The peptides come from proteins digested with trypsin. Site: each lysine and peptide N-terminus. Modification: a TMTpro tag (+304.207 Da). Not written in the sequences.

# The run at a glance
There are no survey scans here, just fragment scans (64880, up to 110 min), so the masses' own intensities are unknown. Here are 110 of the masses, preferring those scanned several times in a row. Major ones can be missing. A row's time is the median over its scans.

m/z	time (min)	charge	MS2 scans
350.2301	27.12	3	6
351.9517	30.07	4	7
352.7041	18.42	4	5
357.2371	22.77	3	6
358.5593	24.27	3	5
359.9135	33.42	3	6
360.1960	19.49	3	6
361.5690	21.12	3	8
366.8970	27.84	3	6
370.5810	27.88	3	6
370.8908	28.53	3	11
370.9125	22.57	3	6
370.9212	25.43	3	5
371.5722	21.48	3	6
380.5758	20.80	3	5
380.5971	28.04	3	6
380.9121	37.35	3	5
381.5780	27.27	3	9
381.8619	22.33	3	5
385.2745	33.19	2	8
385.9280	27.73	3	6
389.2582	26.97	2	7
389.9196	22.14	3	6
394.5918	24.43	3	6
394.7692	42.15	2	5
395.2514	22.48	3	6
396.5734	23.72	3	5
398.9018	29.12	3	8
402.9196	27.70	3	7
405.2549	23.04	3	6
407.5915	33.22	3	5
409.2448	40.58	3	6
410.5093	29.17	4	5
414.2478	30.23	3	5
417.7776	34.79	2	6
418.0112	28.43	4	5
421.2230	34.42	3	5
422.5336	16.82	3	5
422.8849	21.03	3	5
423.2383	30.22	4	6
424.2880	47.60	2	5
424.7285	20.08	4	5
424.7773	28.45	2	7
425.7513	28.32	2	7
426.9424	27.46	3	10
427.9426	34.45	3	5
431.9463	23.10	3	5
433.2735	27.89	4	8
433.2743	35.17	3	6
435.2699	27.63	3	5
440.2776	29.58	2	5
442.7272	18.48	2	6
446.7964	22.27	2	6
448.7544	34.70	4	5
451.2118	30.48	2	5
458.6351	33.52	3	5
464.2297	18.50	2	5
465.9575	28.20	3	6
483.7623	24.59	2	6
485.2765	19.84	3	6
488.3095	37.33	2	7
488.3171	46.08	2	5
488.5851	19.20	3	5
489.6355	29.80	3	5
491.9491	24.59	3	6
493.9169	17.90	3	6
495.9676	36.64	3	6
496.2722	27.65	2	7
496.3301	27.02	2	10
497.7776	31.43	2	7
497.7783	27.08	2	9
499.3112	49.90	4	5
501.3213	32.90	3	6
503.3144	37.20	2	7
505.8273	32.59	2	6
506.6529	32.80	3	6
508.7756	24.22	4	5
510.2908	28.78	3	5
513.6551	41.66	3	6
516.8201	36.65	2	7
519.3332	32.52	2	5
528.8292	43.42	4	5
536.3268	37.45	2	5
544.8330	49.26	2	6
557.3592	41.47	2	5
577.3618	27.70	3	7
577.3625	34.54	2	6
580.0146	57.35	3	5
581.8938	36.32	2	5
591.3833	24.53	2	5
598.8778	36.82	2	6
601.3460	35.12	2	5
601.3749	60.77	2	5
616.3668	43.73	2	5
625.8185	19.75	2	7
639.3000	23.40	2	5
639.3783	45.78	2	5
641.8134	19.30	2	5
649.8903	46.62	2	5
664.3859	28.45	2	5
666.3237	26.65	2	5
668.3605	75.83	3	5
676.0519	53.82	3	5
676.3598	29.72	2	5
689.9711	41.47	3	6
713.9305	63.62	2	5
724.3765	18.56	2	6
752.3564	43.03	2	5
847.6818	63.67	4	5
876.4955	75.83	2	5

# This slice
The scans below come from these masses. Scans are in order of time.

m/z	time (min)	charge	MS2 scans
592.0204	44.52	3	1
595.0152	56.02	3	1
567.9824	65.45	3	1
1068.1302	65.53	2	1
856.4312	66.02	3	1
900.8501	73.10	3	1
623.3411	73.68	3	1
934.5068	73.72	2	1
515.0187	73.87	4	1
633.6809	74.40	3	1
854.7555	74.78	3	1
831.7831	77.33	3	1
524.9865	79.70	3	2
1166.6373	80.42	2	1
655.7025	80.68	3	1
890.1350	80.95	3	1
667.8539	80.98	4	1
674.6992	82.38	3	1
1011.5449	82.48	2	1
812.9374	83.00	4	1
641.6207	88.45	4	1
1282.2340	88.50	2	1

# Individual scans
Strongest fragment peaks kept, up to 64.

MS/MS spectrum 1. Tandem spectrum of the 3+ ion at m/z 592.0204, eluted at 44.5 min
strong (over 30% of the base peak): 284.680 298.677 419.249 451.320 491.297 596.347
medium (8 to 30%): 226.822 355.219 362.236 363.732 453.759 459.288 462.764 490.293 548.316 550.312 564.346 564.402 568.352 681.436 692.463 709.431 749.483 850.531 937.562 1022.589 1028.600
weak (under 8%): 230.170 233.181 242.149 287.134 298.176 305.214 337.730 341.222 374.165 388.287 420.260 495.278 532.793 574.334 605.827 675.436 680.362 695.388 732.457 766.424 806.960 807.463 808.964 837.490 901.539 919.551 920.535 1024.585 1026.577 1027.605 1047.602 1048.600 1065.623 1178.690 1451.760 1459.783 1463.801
Peptide candidates:
  GPHIQSTGQIK, almost certain
Peak annotations: 242.149 -> int IQ; 287.134 -> int TGQ; 298.677 -> b(3) 2+; 305.214 -> cleaved tag; 355.219 -> b(4) 2+; 362.236 -> b(1); 374.165 -> int QSTG; 419.249 -> b(5) 2+; 451.320 -> y(1); 453.759 -> b(6)-H2O 2+; 459.288 -> b(2); 462.764 -> b(6) 2+; 532.793 -> b(8)-H2O 2+; 564.402 -> y(2); 568.352 -> a(3); 596.347 -> b(3); 605.827 -> b(9) 2+; 675.436 -> y(3)-NH3; 681.436 -> a(4); 692.463 -> y(3); 709.431 -> b(4); 732.457 -> y(4)-NH3; 749.483 -> y(4); 837.490 -> b(5); 850.531 -> y(5); 919.551 -> y(6)-H2O; 920.535 -> y(6)-NH3; 937.562 -> y(6); 1047.602 -> y(7)-H2O; 1048.600 -> y(7)-NH3; 1065.623 -> y(7)

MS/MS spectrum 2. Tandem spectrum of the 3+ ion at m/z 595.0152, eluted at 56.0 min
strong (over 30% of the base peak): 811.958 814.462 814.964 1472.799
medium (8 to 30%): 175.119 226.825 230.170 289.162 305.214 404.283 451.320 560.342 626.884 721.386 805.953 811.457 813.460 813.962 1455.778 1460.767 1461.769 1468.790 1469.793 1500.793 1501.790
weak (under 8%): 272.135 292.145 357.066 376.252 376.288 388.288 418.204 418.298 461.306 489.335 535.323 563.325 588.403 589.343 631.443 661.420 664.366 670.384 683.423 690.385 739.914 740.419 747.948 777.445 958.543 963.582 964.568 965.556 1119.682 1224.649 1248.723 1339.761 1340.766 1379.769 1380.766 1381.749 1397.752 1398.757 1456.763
Peptide candidates:
  VMEGVKLENR, almost certain
Peak annotations: 175.119 -> y(1); 272.135 -> y(2)-NH3; 289.162 -> y(2); 305.214 -> cleaved tag; 376.288 -> a(1); 404.283 -> b(1); 418.204 -> y(3); 535.323 -> b(2); 560.342 -> y(7) 2+; 589.343 -> prec-NH3 3+; 626.884 -> b(6) 2+; 664.366 -> b(3); 683.423 -> b(7) 2+; 690.385 -> y(9) 2+; 721.386 -> b(4); 747.948 -> b(8) 2+; 963.582 -> y(5); 1119.682 -> y(7); 1248.723 -> y(8); 1379.769 -> y(9); 1380.766 -> y(9) 13C

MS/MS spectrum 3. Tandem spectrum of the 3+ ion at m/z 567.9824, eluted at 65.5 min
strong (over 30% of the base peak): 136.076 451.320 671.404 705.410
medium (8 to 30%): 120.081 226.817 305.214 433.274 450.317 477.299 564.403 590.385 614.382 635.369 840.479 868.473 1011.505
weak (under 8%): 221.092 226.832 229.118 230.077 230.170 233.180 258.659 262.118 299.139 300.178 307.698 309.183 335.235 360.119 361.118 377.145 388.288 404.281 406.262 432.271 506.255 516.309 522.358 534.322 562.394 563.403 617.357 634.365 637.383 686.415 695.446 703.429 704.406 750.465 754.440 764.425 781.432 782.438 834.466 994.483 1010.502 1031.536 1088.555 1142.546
Peptide candidates:
  TALDYYGYK, almost certain
Peak annotations: 136.076 -> imm Y; 221.092 -> int YG; 229.118 -> int LD; 305.214 -> cleaved tag; 307.698 -> y(2) 2+; 406.262 -> b(1); 451.320 -> y(1); 477.299 -> b(2); 590.385 -> b(3); 614.382 -> y(2); 671.404 -> y(3); 705.410 -> b(4); 834.466 -> y(4); 840.479 -> a(5); 868.473 -> b(5); 1031.536 -> b(6); 1088.555 -> b(7)

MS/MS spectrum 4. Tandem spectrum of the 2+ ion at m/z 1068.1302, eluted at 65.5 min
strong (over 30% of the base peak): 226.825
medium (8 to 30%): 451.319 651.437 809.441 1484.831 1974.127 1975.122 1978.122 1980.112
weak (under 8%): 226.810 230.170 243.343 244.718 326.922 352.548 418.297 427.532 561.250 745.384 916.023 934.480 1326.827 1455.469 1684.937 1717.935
Peptide candidates:
  LFEDQKDSIK, highly likely
Peak annotations: 418.297 -> b(1); 451.319 -> y(1); 651.437 -> y(3); 809.441 -> b(4); 1326.827 -> y(6); 1484.831 -> b(7); 1684.937 -> b(9); 1717.935 -> y(9)

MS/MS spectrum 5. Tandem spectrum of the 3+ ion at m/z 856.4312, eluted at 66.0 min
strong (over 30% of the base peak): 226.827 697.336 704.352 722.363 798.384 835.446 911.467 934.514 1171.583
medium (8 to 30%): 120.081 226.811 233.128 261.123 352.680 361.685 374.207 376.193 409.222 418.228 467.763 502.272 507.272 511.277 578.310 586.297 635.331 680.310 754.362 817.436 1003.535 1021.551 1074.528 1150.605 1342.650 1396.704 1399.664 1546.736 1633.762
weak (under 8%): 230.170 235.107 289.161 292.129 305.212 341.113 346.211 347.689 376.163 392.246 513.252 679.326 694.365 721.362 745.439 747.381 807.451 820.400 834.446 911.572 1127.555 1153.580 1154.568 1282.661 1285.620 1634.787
Peptide candidates:
  SDAGSLVSFGGNPYITPSHSNR, almost certain
Peak annotations: 120.081 -> imm F; 233.128 -> int PY-CO; 235.107 -> int SF; 261.123 -> int PY; 289.161 -> y(2); 292.129 -> y(5)-NH3 2+; 305.212 -> cleaved tag; 374.207 -> int PYI; 376.163 -> int FGGN; 376.193 -> y(3); 392.246 -> b(1); 507.272 -> b(2); 513.252 -> y(4); 578.310 -> b(3); 586.297 -> y(10) 2+; 635.331 -> b(4); 679.326 -> y(6)-H2O; 680.310 -> y(6)-NH3; 694.365 -> a(5); 697.336 -> y(6); 704.352 -> b(5)-H2O; 722.363 -> b(5); 798.384 -> y(7); 807.451 -> a(6); 817.436 -> b(6)-H2O; 835.446 -> b(6); 911.467 -> y(8); 934.514 -> b(7); 1003.535 -> b(8)-H2O; 1021.551 -> b(8); 1074.528 -> y(9); 1150.605 -> b(9)-H2O; 1153.580 -> y(10)-H2O; 1171.583 -> y(10); 1282.661 -> b(11); 1285.620 -> y(11); 1342.650 -> y(12); 1396.704 -> b(12); 1399.664 -> y(13); 1546.736 -> y(14); 1633.762 -> y(15)

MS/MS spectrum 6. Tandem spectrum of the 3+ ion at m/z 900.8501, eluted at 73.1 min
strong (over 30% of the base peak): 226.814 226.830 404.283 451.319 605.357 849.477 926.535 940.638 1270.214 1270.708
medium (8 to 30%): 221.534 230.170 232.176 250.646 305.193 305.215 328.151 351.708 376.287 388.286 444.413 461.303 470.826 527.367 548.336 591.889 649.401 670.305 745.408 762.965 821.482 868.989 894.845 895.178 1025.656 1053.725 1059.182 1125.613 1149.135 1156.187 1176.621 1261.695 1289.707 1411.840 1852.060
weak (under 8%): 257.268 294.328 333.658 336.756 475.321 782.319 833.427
Peptide candidates:
  VGSGPFPTELNDEIGKK, almost certain
Peak annotations: 305.215 -> cleaved tag; 328.151 -> int PTE; 376.287 -> a(1); 404.283 -> b(1); 451.319 -> y(1); 461.303 -> b(2); 470.826 -> y(3) 2+; 527.367 -> y(4) 2+; 548.336 -> b(3); 591.889 -> y(5) 2+; 605.357 -> b(4); 649.401 -> y(6) 2+; 670.305 -> int PTELND; 762.965 -> y(8) 2+; 821.482 -> a(6); 849.477 -> b(6); 894.845 -> prec-H2O 3+; 895.178 -> prec-NH3 3+; 926.535 -> y(11) 2+; 940.638 -> y(3); 1053.725 -> y(4); 1125.613 -> b(16) 2+; 1149.135 -> y(16) 2+; 1176.621 -> b(9); 1289.707 -> b(10); 1411.840 -> y(7); 1852.060 -> y(11)

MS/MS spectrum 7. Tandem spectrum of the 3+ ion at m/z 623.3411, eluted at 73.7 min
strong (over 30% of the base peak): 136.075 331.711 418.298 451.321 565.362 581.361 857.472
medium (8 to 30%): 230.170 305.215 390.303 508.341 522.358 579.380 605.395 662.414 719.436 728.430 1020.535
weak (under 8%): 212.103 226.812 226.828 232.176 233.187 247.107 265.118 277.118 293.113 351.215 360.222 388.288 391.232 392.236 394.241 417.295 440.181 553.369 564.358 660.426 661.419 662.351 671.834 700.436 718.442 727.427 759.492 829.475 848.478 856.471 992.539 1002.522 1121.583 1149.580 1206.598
Peptide candidates:
  IYFEYEGPGGK, almost certain
Peak annotations: 136.075 -> imm Y; 212.103 -> int GPG; 265.118 -> int EY-CO; 277.118 -> int FE; 293.113 -> int EY; 305.215 -> cleaved tag; 331.711 -> y(4) 2+; 360.222 -> y(5) 2+; 390.303 -> a(1); 418.298 -> b(1); 440.181 -> int YFE; 451.321 -> y(1); 508.341 -> y(2); 553.369 -> a(2); 565.362 -> y(3); 581.361 -> b(2); 662.414 -> y(4); 700.436 -> a(3); 719.436 -> y(5); 728.430 -> b(3); 829.475 -> a(4); 848.478 -> y(6); 857.472 -> b(4); 992.539 -> a(5); 1002.522 -> b(5)-H2O; 1020.535 -> b(5); 1121.583 -> a(6); 1149.580 -> b(6); 1206.598 -> b(7)

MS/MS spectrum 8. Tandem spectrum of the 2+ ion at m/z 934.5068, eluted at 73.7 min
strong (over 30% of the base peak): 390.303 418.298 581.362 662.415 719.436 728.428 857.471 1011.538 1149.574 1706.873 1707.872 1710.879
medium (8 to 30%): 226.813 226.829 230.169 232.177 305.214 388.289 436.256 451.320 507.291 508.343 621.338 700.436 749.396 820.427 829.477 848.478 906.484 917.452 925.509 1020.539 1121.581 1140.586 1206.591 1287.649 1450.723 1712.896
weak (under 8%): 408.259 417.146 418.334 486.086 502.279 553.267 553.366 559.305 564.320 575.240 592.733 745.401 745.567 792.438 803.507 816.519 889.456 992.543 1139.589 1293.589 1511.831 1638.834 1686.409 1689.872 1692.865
The same neutral mass as scan 7, at another charge and at about the same time. The peaks in common include scan 7's b(5), b(6), b(7), y(1), y(2), y(4), y(5) and y(6).
Peptide candidates:
  IYFEYEGPGGK, almost certain
Peak annotations: 305.214 -> cleaved tag; 390.303 -> a(1); 418.298 -> b(1); 451.320 -> y(1); 508.343 -> y(2); 553.366 -> a(2); 581.362 -> b(2); 662.415 -> y(4); 700.436 -> a(3); 719.436 -> y(5); 728.428 -> b(3); 829.477 -> a(4); 848.478 -> y(6); 857.471 -> b(4); 925.509 -> prec-H2O 2+; 992.543 -> a(5); 1011.538 -> y(7); 1020.539 -> b(5); 1121.581 -> a(6); 1140.586 -> y(8); 1149.574 -> b(6); 1206.591 -> b(7); 1287.649 -> y(9); 1450.723 -> y(10)

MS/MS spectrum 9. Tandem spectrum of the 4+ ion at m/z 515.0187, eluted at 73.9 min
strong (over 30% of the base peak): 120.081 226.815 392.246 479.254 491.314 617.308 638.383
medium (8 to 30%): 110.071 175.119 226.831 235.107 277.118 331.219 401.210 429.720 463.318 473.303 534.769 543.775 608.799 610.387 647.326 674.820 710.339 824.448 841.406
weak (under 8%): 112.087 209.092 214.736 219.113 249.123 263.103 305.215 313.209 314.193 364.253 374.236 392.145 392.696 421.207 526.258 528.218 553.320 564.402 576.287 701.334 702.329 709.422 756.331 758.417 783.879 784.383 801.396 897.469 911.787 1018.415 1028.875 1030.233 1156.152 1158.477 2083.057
Peptide candidates:
  SVFADFEVGHAFDRR, almost certain
Peak annotations: 110.071 -> imm H; 112.087 -> imm R-NH3; 120.081 -> imm F; 175.119 -> y(1); 219.113 -> int FA; 235.107 -> int DF-CO; 249.123 -> int FE-CO; 263.103 -> int DF; 277.118 -> int FE; 305.215 -> cleaved tag; 313.209 -> y(2)-H2O; 314.193 -> y(2)-NH3; 331.219 -> y(2); 364.253 -> a(1); 392.145 -> int DFE; 392.246 -> b(1); 392.696 -> y(6)-NH3 2+; 401.210 -> y(6) 2+; 421.207 -> y(7)-NH3 2+; 429.720 -> y(7) 2+; 463.318 -> a(2); 473.303 -> b(2)-H2O; 479.254 -> y(8) 2+; 491.314 -> b(2); 534.769 -> y(9)-H2O 2+; 543.775 -> y(9) 2+; 576.287 -> y(4)-NH3; 608.799 -> y(10)-NH3 2+; 610.387 -> a(3); 617.308 -> y(10) 2+; 638.383 -> b(3); 647.326 -> y(5)-NH3; 674.820 -> y(11) 2+; 701.334 -> y(12)-H2O 2+; 709.422 -> b(4); 710.339 -> y(12) 2+; 783.879 -> y(13) 2+; 784.383 -> y(6)-NH3; 824.448 -> b(5); 841.406 -> y(7)-NH3

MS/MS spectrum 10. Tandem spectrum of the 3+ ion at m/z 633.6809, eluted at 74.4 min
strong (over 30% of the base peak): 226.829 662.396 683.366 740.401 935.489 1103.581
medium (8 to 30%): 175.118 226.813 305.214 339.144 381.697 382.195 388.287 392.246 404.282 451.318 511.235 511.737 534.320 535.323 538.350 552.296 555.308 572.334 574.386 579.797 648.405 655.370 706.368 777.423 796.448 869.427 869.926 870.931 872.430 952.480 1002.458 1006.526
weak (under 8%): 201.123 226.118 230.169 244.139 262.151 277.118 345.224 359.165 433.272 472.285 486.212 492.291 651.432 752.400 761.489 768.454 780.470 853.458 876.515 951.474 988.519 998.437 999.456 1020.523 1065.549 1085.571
Peptide candidates: none found

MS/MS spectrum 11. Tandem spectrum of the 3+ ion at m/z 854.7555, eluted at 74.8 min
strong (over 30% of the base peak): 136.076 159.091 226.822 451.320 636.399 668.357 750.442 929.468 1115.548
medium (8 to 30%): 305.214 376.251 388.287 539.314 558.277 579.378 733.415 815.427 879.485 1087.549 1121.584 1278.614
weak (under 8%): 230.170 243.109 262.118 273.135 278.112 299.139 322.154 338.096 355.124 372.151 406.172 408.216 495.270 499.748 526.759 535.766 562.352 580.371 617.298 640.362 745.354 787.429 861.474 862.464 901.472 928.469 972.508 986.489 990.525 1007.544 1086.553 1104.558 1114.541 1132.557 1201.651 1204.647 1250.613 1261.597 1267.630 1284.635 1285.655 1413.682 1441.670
Peptide candidates:
  AYEFNWYYNQENGQK, almost certain
Peak annotations: 136.076 -> imm Y; 159.091 -> imm W; 243.109 -> int NQ; 262.118 -> int FN; 278.112 -> int YN; 305.214 -> cleaved tag; 372.151 -> int NQE; 376.251 -> b(1); 406.172 -> int YNQ; 451.320 -> y(1); 495.270 -> y(6)-H2O 2+; 539.314 -> b(2); 562.352 -> y(2)-NH3; 579.378 -> y(2); 636.399 -> y(3); 640.362 -> a(3); 668.357 -> b(3); 733.415 -> y(4)-NH3; 750.442 -> y(4); 787.429 -> a(4); 815.427 -> b(4); 861.474 -> y(5)-H2O; 862.464 -> y(5)-NH3; 879.485 -> y(5); 901.472 -> a(5); 929.468 -> b(5); 990.525 -> y(6)-NH3; 1007.544 -> y(6); 1087.549 -> a(6); 1104.558 -> y(7)-NH3; 1115.548 -> b(6); 1121.584 -> y(7); 1250.613 -> a(7); 1267.630 -> y(8)-NH3; 1278.614 -> b(7); 1413.682 -> a(8); 1441.670 -> b(8)

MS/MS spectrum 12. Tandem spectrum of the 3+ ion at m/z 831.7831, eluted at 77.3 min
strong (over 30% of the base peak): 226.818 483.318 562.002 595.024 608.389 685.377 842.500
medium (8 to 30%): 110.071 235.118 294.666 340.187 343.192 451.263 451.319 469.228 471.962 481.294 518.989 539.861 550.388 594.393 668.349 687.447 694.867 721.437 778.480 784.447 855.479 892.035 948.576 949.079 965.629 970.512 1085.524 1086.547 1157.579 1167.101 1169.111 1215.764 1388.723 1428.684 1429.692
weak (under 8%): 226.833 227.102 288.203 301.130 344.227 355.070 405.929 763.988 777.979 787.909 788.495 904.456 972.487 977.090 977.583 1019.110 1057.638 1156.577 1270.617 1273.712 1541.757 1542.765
Peptide candidates:
  SRPLDAITDDWMTHVK, highly likely
Peak annotations: 110.071 -> imm H; 344.227 -> y(3) 2+; 451.263 -> y(5)-H2O 2+; 451.319 -> y(1); 550.388 -> y(2); 668.349 -> y(8) 2+; 687.447 -> y(3); 694.867 -> b(10) 2+; 787.909 -> b(11) 2+; 788.495 -> y(4); 972.487 -> b(14) 2+; 1057.638 -> b(7); 1273.712 -> b(9); 1388.723 -> b(10)
Apparently also in the isolation window: LKDLHPELEVIGTNADDAVPHYLR, 4+, precursor 831.71. Ions: 288.203 -> y(2); 685.377 -> y(5); 784.447 -> y(6); 855.479 -> y(7); 965.629 -> b(3); 970.512 -> y(8); 1156.577 -> y(10); 1215.764 -> b(5); 1270.617 -> y(11); 1428.684 -> y(13)

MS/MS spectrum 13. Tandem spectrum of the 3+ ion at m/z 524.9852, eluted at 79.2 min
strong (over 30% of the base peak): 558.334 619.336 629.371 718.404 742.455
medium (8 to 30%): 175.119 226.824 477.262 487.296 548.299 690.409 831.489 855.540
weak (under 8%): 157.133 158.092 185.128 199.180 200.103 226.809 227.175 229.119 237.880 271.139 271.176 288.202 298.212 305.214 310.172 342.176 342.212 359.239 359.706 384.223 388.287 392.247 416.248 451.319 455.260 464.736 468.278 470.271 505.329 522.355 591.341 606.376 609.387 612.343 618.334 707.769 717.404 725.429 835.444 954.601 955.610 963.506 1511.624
Peptide candidates:
  GDAAVLLAAQAIR, almost certain
Peak annotations: 157.133 -> int LA-CO; 158.092 -> y(1)-NH3; 175.119 -> y(1); 185.128 -> int LA; 199.180 -> int LL-CO; 200.103 -> int AQ; 227.175 -> int LL; 271.139 -> int AAQ; 271.176 -> y(2)-NH3; 288.202 -> y(2); 298.212 -> int LLA; 305.214 -> cleaved tag; 342.176 -> int AAQA; 342.212 -> y(3)-NH3; 359.239 -> y(3); 384.223 -> int LAAQ; 470.271 -> y(4)-NH3; 477.262 -> b(2); 487.296 -> y(4); 548.299 -> b(3); 558.334 -> y(5); 591.341 -> a(4); 612.343 -> y(6)-NH3; 619.336 -> b(4); 629.371 -> y(6); 690.409 -> a(5); 718.404 -> b(5); 725.429 -> y(7)-NH3; 742.455 -> y(7); 831.489 -> b(6); 855.540 -> y(8); 954.601 -> y(9)
Apparently also in the isolation window: SLTNDQIVEALSAK, 4+, precursor 525.06. Ions: 451.319 -> y(1); 505.329 -> b(2); 522.355 -> y(2); 606.376 -> b(3); 609.387 -> y(3); 835.444 -> b(5); 963.506 -> b(6)

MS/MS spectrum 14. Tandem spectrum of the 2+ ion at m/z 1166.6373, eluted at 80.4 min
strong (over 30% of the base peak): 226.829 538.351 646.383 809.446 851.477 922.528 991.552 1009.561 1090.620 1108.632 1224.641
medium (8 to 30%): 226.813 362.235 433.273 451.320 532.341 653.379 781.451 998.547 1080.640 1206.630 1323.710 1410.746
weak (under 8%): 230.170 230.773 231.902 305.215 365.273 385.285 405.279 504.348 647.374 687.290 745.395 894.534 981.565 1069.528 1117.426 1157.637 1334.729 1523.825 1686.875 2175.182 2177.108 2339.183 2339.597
Peptide candidates:
  GAVNYLSVPEFPTDSK, almost certain
Peak annotations: 305.215 -> cleaved tag; 362.235 -> b(1); 405.279 -> a(2); 433.273 -> b(2); 451.320 -> y(1); 504.348 -> a(3); 532.341 -> b(3); 538.351 -> y(2); 646.383 -> b(4); 653.379 -> y(3); 781.451 -> a(5); 809.446 -> b(5); 851.477 -> y(5); 894.534 -> a(6); 922.528 -> b(6); 981.565 -> a(7); 991.552 -> b(7)-H2O; 998.547 -> y(6); 1009.561 -> b(7); 1080.640 -> a(8); 1090.620 -> b(8)-H2O; 1108.632 -> b(8); 1157.637 -> prec-H2O 2+; 1206.630 -> y(8)-H2O; 1224.641 -> y(8); 1323.710 -> y(9); 1334.729 -> b(10); 1410.746 -> y(10); 1523.825 -> y(11); 1686.875 -> y(12)

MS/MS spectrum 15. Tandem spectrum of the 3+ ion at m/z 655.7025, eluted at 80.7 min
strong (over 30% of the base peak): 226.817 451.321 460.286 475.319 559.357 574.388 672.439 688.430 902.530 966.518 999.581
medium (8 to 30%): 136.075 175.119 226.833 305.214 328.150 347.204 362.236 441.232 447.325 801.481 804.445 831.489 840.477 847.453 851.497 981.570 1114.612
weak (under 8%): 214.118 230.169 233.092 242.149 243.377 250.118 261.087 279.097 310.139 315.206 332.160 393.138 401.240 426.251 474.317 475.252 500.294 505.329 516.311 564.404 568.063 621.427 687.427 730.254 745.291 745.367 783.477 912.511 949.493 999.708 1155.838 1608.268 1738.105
Peptide candidates:
  GIVNYDPTELVITAR, almost certain
Peak annotations: 136.075 -> imm Y; 175.119 -> y(1); 214.118 -> int VN; 279.097 -> int YD; 305.214 -> cleaved tag; 310.139 -> int PTE-H2O; 328.150 -> int PTE; 347.204 -> y(3); 362.236 -> b(1); 393.138 -> int NYD; 401.240 -> y(7) 2+; 441.232 -> int PTEL; 447.325 -> a(2); 460.286 -> y(4); 475.319 -> b(2); 500.294 -> y(9) 2+; 559.357 -> y(5); 574.388 -> b(3); 672.439 -> y(6); 688.430 -> b(4); 783.477 -> y(7)-H2O; 801.481 -> y(7); 851.497 -> b(5); 902.530 -> y(8); 949.493 -> b(6)-NH3; 966.518 -> b(6); 981.570 -> y(9)-H2O; 999.581 -> y(9); 1114.612 -> y(10)

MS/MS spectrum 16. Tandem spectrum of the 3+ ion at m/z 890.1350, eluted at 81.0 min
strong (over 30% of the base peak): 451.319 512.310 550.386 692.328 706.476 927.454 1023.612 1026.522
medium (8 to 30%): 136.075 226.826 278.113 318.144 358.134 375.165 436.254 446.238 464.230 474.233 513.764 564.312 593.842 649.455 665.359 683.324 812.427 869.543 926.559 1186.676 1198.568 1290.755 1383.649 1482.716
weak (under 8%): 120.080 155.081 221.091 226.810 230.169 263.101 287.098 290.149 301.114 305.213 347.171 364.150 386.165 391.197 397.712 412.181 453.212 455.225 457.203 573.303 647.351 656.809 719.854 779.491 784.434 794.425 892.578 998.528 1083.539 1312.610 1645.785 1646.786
Peptide candidates:
  MQTFDVGDNAVYPGYGVVK, almost certain
Peak annotations: 120.080 -> imm F; 136.075 -> imm Y; 155.081 -> int PG; 221.091 -> int GY; 263.101 -> int FD; 278.113 -> int GYG; 287.098 -> int GDN; 301.114 -> int DNA; 305.213 -> cleaved tag; 318.144 -> int YPG; 358.134 -> int GDNA; 364.150 -> int TFD; 375.165 -> int PGYG; 386.165 -> int VGDN; 436.254 -> b(1); 451.319 -> y(1); 474.233 -> int PGYGV; 512.310 -> y(7) 2+; 550.386 -> y(2); 564.312 -> b(2); 573.303 -> int PGYGVV; 593.842 -> y(8) 2+; 647.351 -> b(3)-H2O; 649.455 -> y(3); 665.359 -> b(3); 706.476 -> y(4); 784.434 -> a(4); 812.427 -> b(4); 869.543 -> y(5); 926.559 -> y(6); 927.454 -> b(5); 998.528 -> a(6); 1023.612 -> y(7); 1026.522 -> b(6); 1083.539 -> b(7); 1186.676 -> y(8); 1198.568 -> b(8); 1312.610 -> b(9); 1383.649 -> b(10); 1482.716 -> b(11); 1645.785 -> b(12); 1646.786 -> b(12) 13C

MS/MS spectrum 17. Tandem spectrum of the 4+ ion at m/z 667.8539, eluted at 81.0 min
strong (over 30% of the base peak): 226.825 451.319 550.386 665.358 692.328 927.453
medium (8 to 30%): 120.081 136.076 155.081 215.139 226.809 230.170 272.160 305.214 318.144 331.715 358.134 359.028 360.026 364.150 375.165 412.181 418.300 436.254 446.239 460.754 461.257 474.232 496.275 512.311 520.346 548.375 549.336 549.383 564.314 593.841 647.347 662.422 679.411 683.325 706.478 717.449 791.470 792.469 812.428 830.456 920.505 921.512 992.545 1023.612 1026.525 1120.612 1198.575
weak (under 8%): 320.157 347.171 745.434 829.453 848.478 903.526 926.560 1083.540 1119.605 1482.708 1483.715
The same neutral mass as scan 16, at another charge and at about the same time. Recurring here: that scan's b(11), y(1), y(2), y(4), y(6), y(7), y(7) 2+ and y(8) 2+.
Peptide candidates:
  MQTFDVGDNAVYPGYGVVK, almost certain
Peak annotations: 120.081 -> imm F; 136.076 -> imm Y; 155.081 -> int PG; 305.214 -> cleaved tag; 318.144 -> int YPG; 320.157 -> int YGV; 358.134 -> int GDNA; 364.150 -> int TFD; 375.165 -> int PGYG; 436.254 -> b(1); 451.319 -> y(1); 474.232 -> int PGYGV; 512.311 -> y(7) 2+; 550.386 -> y(2); 564.314 -> b(2); 593.841 -> y(8) 2+; 647.347 -> b(3)-H2O; 665.358 -> b(3); 706.478 -> y(4); 812.428 -> b(4); 926.560 -> y(6); 927.453 -> b(5); 1023.612 -> y(7); 1026.525 -> b(6); 1083.540 -> b(7); 1198.575 -> b(8); 1482.708 -> b(11); 1483.715 -> b(11) 13C

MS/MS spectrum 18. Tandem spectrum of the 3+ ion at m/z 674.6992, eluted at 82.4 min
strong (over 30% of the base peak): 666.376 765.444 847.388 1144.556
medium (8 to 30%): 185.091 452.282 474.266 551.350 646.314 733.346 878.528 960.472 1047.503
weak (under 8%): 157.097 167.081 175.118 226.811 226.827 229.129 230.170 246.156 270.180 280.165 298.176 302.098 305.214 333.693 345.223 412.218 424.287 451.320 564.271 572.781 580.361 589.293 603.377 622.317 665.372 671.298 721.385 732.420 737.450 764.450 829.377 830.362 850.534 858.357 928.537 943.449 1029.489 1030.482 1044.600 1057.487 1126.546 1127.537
Peptide candidates:
  FVDVLPSINSGDEVAR, almost certain
Peak annotations: 157.097 -> int PS-CO; 167.081 -> int PS-H2O; 175.118 -> y(1); 185.091 -> int PS; 229.129 -> y(2)-NH3; 246.156 -> y(2); 280.165 -> int LPS-H2O; 298.176 -> int LPS; 302.098 -> int GDE; 305.214 -> cleaved tag; 345.223 -> y(3); 412.218 -> int PSIN; 424.287 -> a(1); 452.282 -> b(1); 474.266 -> y(4); 551.350 -> b(2); 564.271 -> y(11)-NH3 2+; 572.781 -> y(11) 2+; 589.293 -> y(5); 646.314 -> y(6); 666.376 -> b(3); 733.346 -> y(7); 737.450 -> a(4); 765.444 -> b(4); 829.377 -> y(8)-H2O; 830.362 -> y(8)-NH3; 847.388 -> y(8); 850.534 -> a(5); 878.528 -> b(5); 943.449 -> y(9)-NH3; 960.472 -> y(9); 1029.489 -> y(10)-H2O; 1030.482 -> y(10)-NH3; 1044.600 -> b(7)-H2O; 1047.503 -> y(10); 1126.546 -> y(11)-H2O; 1127.537 -> y(11)-NH3; 1144.556 -> y(11)

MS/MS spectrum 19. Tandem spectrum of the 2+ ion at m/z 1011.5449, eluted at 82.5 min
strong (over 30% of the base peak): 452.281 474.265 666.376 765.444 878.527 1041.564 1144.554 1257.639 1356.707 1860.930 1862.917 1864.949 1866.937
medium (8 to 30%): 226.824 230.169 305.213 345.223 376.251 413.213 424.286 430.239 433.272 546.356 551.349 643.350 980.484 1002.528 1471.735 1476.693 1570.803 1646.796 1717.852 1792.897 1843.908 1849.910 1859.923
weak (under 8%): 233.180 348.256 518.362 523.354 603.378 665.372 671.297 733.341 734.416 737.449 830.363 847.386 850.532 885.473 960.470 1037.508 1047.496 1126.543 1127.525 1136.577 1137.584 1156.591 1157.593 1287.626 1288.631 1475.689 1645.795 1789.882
Same neutral mass as scan 18, at another charge and at about the same time. The peaks in common include that scan's b(5), y(3), y(4), y(7), y(8), y(9), y(10) and y(11).
Peptide candidates:
  FVDVLPSINSGDEVAR, almost certain
Peak annotations: 305.213 -> cleaved tag; 345.223 -> y(3); 424.286 -> a(1); 452.281 -> b(1); 474.265 -> y(4); 523.354 -> a(2); 551.349 -> b(2); 666.376 -> b(3); 733.341 -> y(7); 737.449 -> a(4); 765.444 -> b(4); 830.363 -> y(8)-NH3; 847.386 -> y(8); 850.532 -> a(5); 878.527 -> b(5); 960.470 -> y(9); 1002.528 -> prec-H2O 2+; 1047.496 -> y(10); 1126.543 -> y(11)-H2O; 1127.525 -> y(11)-NH3; 1144.554 -> y(11); 1257.639 -> y(12); 1356.707 -> y(13); 1471.735 -> y(14); 1570.803 -> y(15)

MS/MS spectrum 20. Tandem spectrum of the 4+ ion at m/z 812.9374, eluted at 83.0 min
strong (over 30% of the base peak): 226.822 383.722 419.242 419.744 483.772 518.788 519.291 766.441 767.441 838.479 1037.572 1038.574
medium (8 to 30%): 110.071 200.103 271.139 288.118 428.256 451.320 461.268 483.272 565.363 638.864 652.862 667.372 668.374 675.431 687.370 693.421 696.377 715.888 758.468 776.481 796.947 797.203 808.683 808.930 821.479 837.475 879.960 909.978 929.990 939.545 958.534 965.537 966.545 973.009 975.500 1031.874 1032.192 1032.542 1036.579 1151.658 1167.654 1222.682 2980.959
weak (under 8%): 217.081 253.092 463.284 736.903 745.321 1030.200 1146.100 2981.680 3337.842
Peptide candidates:
  LASVTYIDHSVGDGVMLLDHQQNK, almost certain
Peak annotations: 110.071 -> imm H; 451.320 -> y(1); 565.363 -> y(2); 652.862 -> b(9) 2+; 675.431 -> b(4); 687.370 -> b(10)-H2O 2+; 693.421 -> y(3); 696.377 -> b(10) 2+; 715.888 -> y(9) 2+; 736.903 -> b(11)-H2O 2+; 758.468 -> b(5)-H2O; 776.481 -> b(5); 808.683 -> prec-NH3 4+; 808.930 -> prec-NH3 4+ 13C; 821.479 -> y(4); 879.960 -> y(13) 2+; 909.978 -> b(15) 2+; 939.545 -> b(6); 958.534 -> y(5); 973.009 -> y(15) 2+; 975.500 -> b(16) 2+; 1032.542 -> y(16)-H2O 2+; 1146.100 -> b(19) 2+; 1167.654 -> b(8)

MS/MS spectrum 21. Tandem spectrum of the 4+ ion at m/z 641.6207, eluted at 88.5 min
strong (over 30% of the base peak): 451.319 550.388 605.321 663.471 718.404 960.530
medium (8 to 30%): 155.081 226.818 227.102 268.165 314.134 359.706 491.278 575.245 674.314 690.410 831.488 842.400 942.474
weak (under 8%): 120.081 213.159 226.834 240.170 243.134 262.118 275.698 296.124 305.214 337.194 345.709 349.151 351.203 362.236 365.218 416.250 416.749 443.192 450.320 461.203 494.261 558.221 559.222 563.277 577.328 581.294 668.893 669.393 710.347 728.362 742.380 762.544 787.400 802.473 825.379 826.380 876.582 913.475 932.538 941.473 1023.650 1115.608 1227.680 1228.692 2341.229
Peptide candidates:
  GENILEPGLPESFNVLVK, almost certain
Peak annotations: 120.081 -> imm F; 155.081 -> int PG; 213.159 -> int VL; 227.102 -> int EP; 243.134 -> int LE; 262.118 -> int FN; 268.165 -> int PGL; 275.698 -> y(2) 2+; 296.124 -> int PES-H2O; 305.214 -> cleaved tag; 314.134 -> int PES; 349.151 -> int SFN; 362.236 -> b(1); 365.218 -> int PGLP; 451.319 -> y(1); 461.203 -> int PESF; 491.278 -> b(2); 494.261 -> int PGLPE; 550.388 -> y(2); 575.245 -> int PESFN; 577.328 -> a(3); 581.294 -> int PGLPES; 605.321 -> b(3); 663.471 -> y(3); 668.893 -> y(9) 2+; 674.314 -> int PESFNV; 690.410 -> a(4); 718.404 -> b(4); 762.544 -> y(4); 802.473 -> y(12) 2+; 831.488 -> b(5); 876.582 -> y(5); 932.538 -> a(6); 960.530 -> b(6); 1023.650 -> y(6); 1227.680 -> b(9); 1228.692 -> b(9) 13C

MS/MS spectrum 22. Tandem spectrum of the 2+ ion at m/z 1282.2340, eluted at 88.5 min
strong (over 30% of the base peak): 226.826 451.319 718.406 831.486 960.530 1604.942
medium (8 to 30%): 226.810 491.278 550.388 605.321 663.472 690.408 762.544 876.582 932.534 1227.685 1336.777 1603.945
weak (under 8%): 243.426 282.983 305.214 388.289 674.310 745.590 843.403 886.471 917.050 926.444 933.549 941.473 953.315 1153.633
Same neutral mass as scan 21, in a different charge state and at about the same time. Shared peaks include scan 21's b(5), b(6), b(9), y(1), y(2), y(3), y(4) and y(5).
Peptide candidates:
  GENILEPGLPESFNVLVK, almost certain
Peak annotations: 305.214 -> cleaved tag; 451.319 -> y(1); 491.278 -> b(2); 550.388 -> y(2); 605.321 -> b(3); 663.472 -> y(3); 674.310 -> int PESFNV; 690.408 -> a(4); 718.406 -> b(4); 762.544 -> y(4); 831.486 -> b(5); 876.582 -> y(5); 932.534 -> a(6); 960.530 -> b(6); 1227.685 -> b(9); 1336.777 -> y(9); 1603.945 -> y(12)

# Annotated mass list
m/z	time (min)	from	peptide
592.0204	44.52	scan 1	GPHIQSTGQIK
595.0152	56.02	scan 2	VMEGVKLENR
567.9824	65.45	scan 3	TALDYYGYK
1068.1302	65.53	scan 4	LFEDQKDSIK
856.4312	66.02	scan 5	SDAGSLVSFGGNPYITPSHSNR
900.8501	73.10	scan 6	VGSGPFPTELNDEIGKK
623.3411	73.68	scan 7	IYFEYEGPGGK
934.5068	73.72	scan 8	IYFEYEGPGGK
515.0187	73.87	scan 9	SVFADFEVGHAFDRR
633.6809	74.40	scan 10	not assigned
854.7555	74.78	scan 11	AYEFNWYYNQENGQK
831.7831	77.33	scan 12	SRPLDAITDDWMTHVK
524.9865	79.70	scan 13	GDAAVLLAAQAIR
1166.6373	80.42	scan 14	GAVNYLSVPEFPTDSK
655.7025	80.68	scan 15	GIVNYDPTELVITAR
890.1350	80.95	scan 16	MQTFDVGDNAVYPGYGVVK
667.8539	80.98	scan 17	MQTFDVGDNAVYPGYGVVK
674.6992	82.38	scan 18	FVDVLPSINSGDEVAR
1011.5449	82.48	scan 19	FVDVLPSINSGDEVAR
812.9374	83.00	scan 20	LASVTYIDHSVGDGVMLLDHQQNK
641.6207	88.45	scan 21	GENILEPGLPESFNVLVK
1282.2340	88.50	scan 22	GENILEPGLPESFNVLVK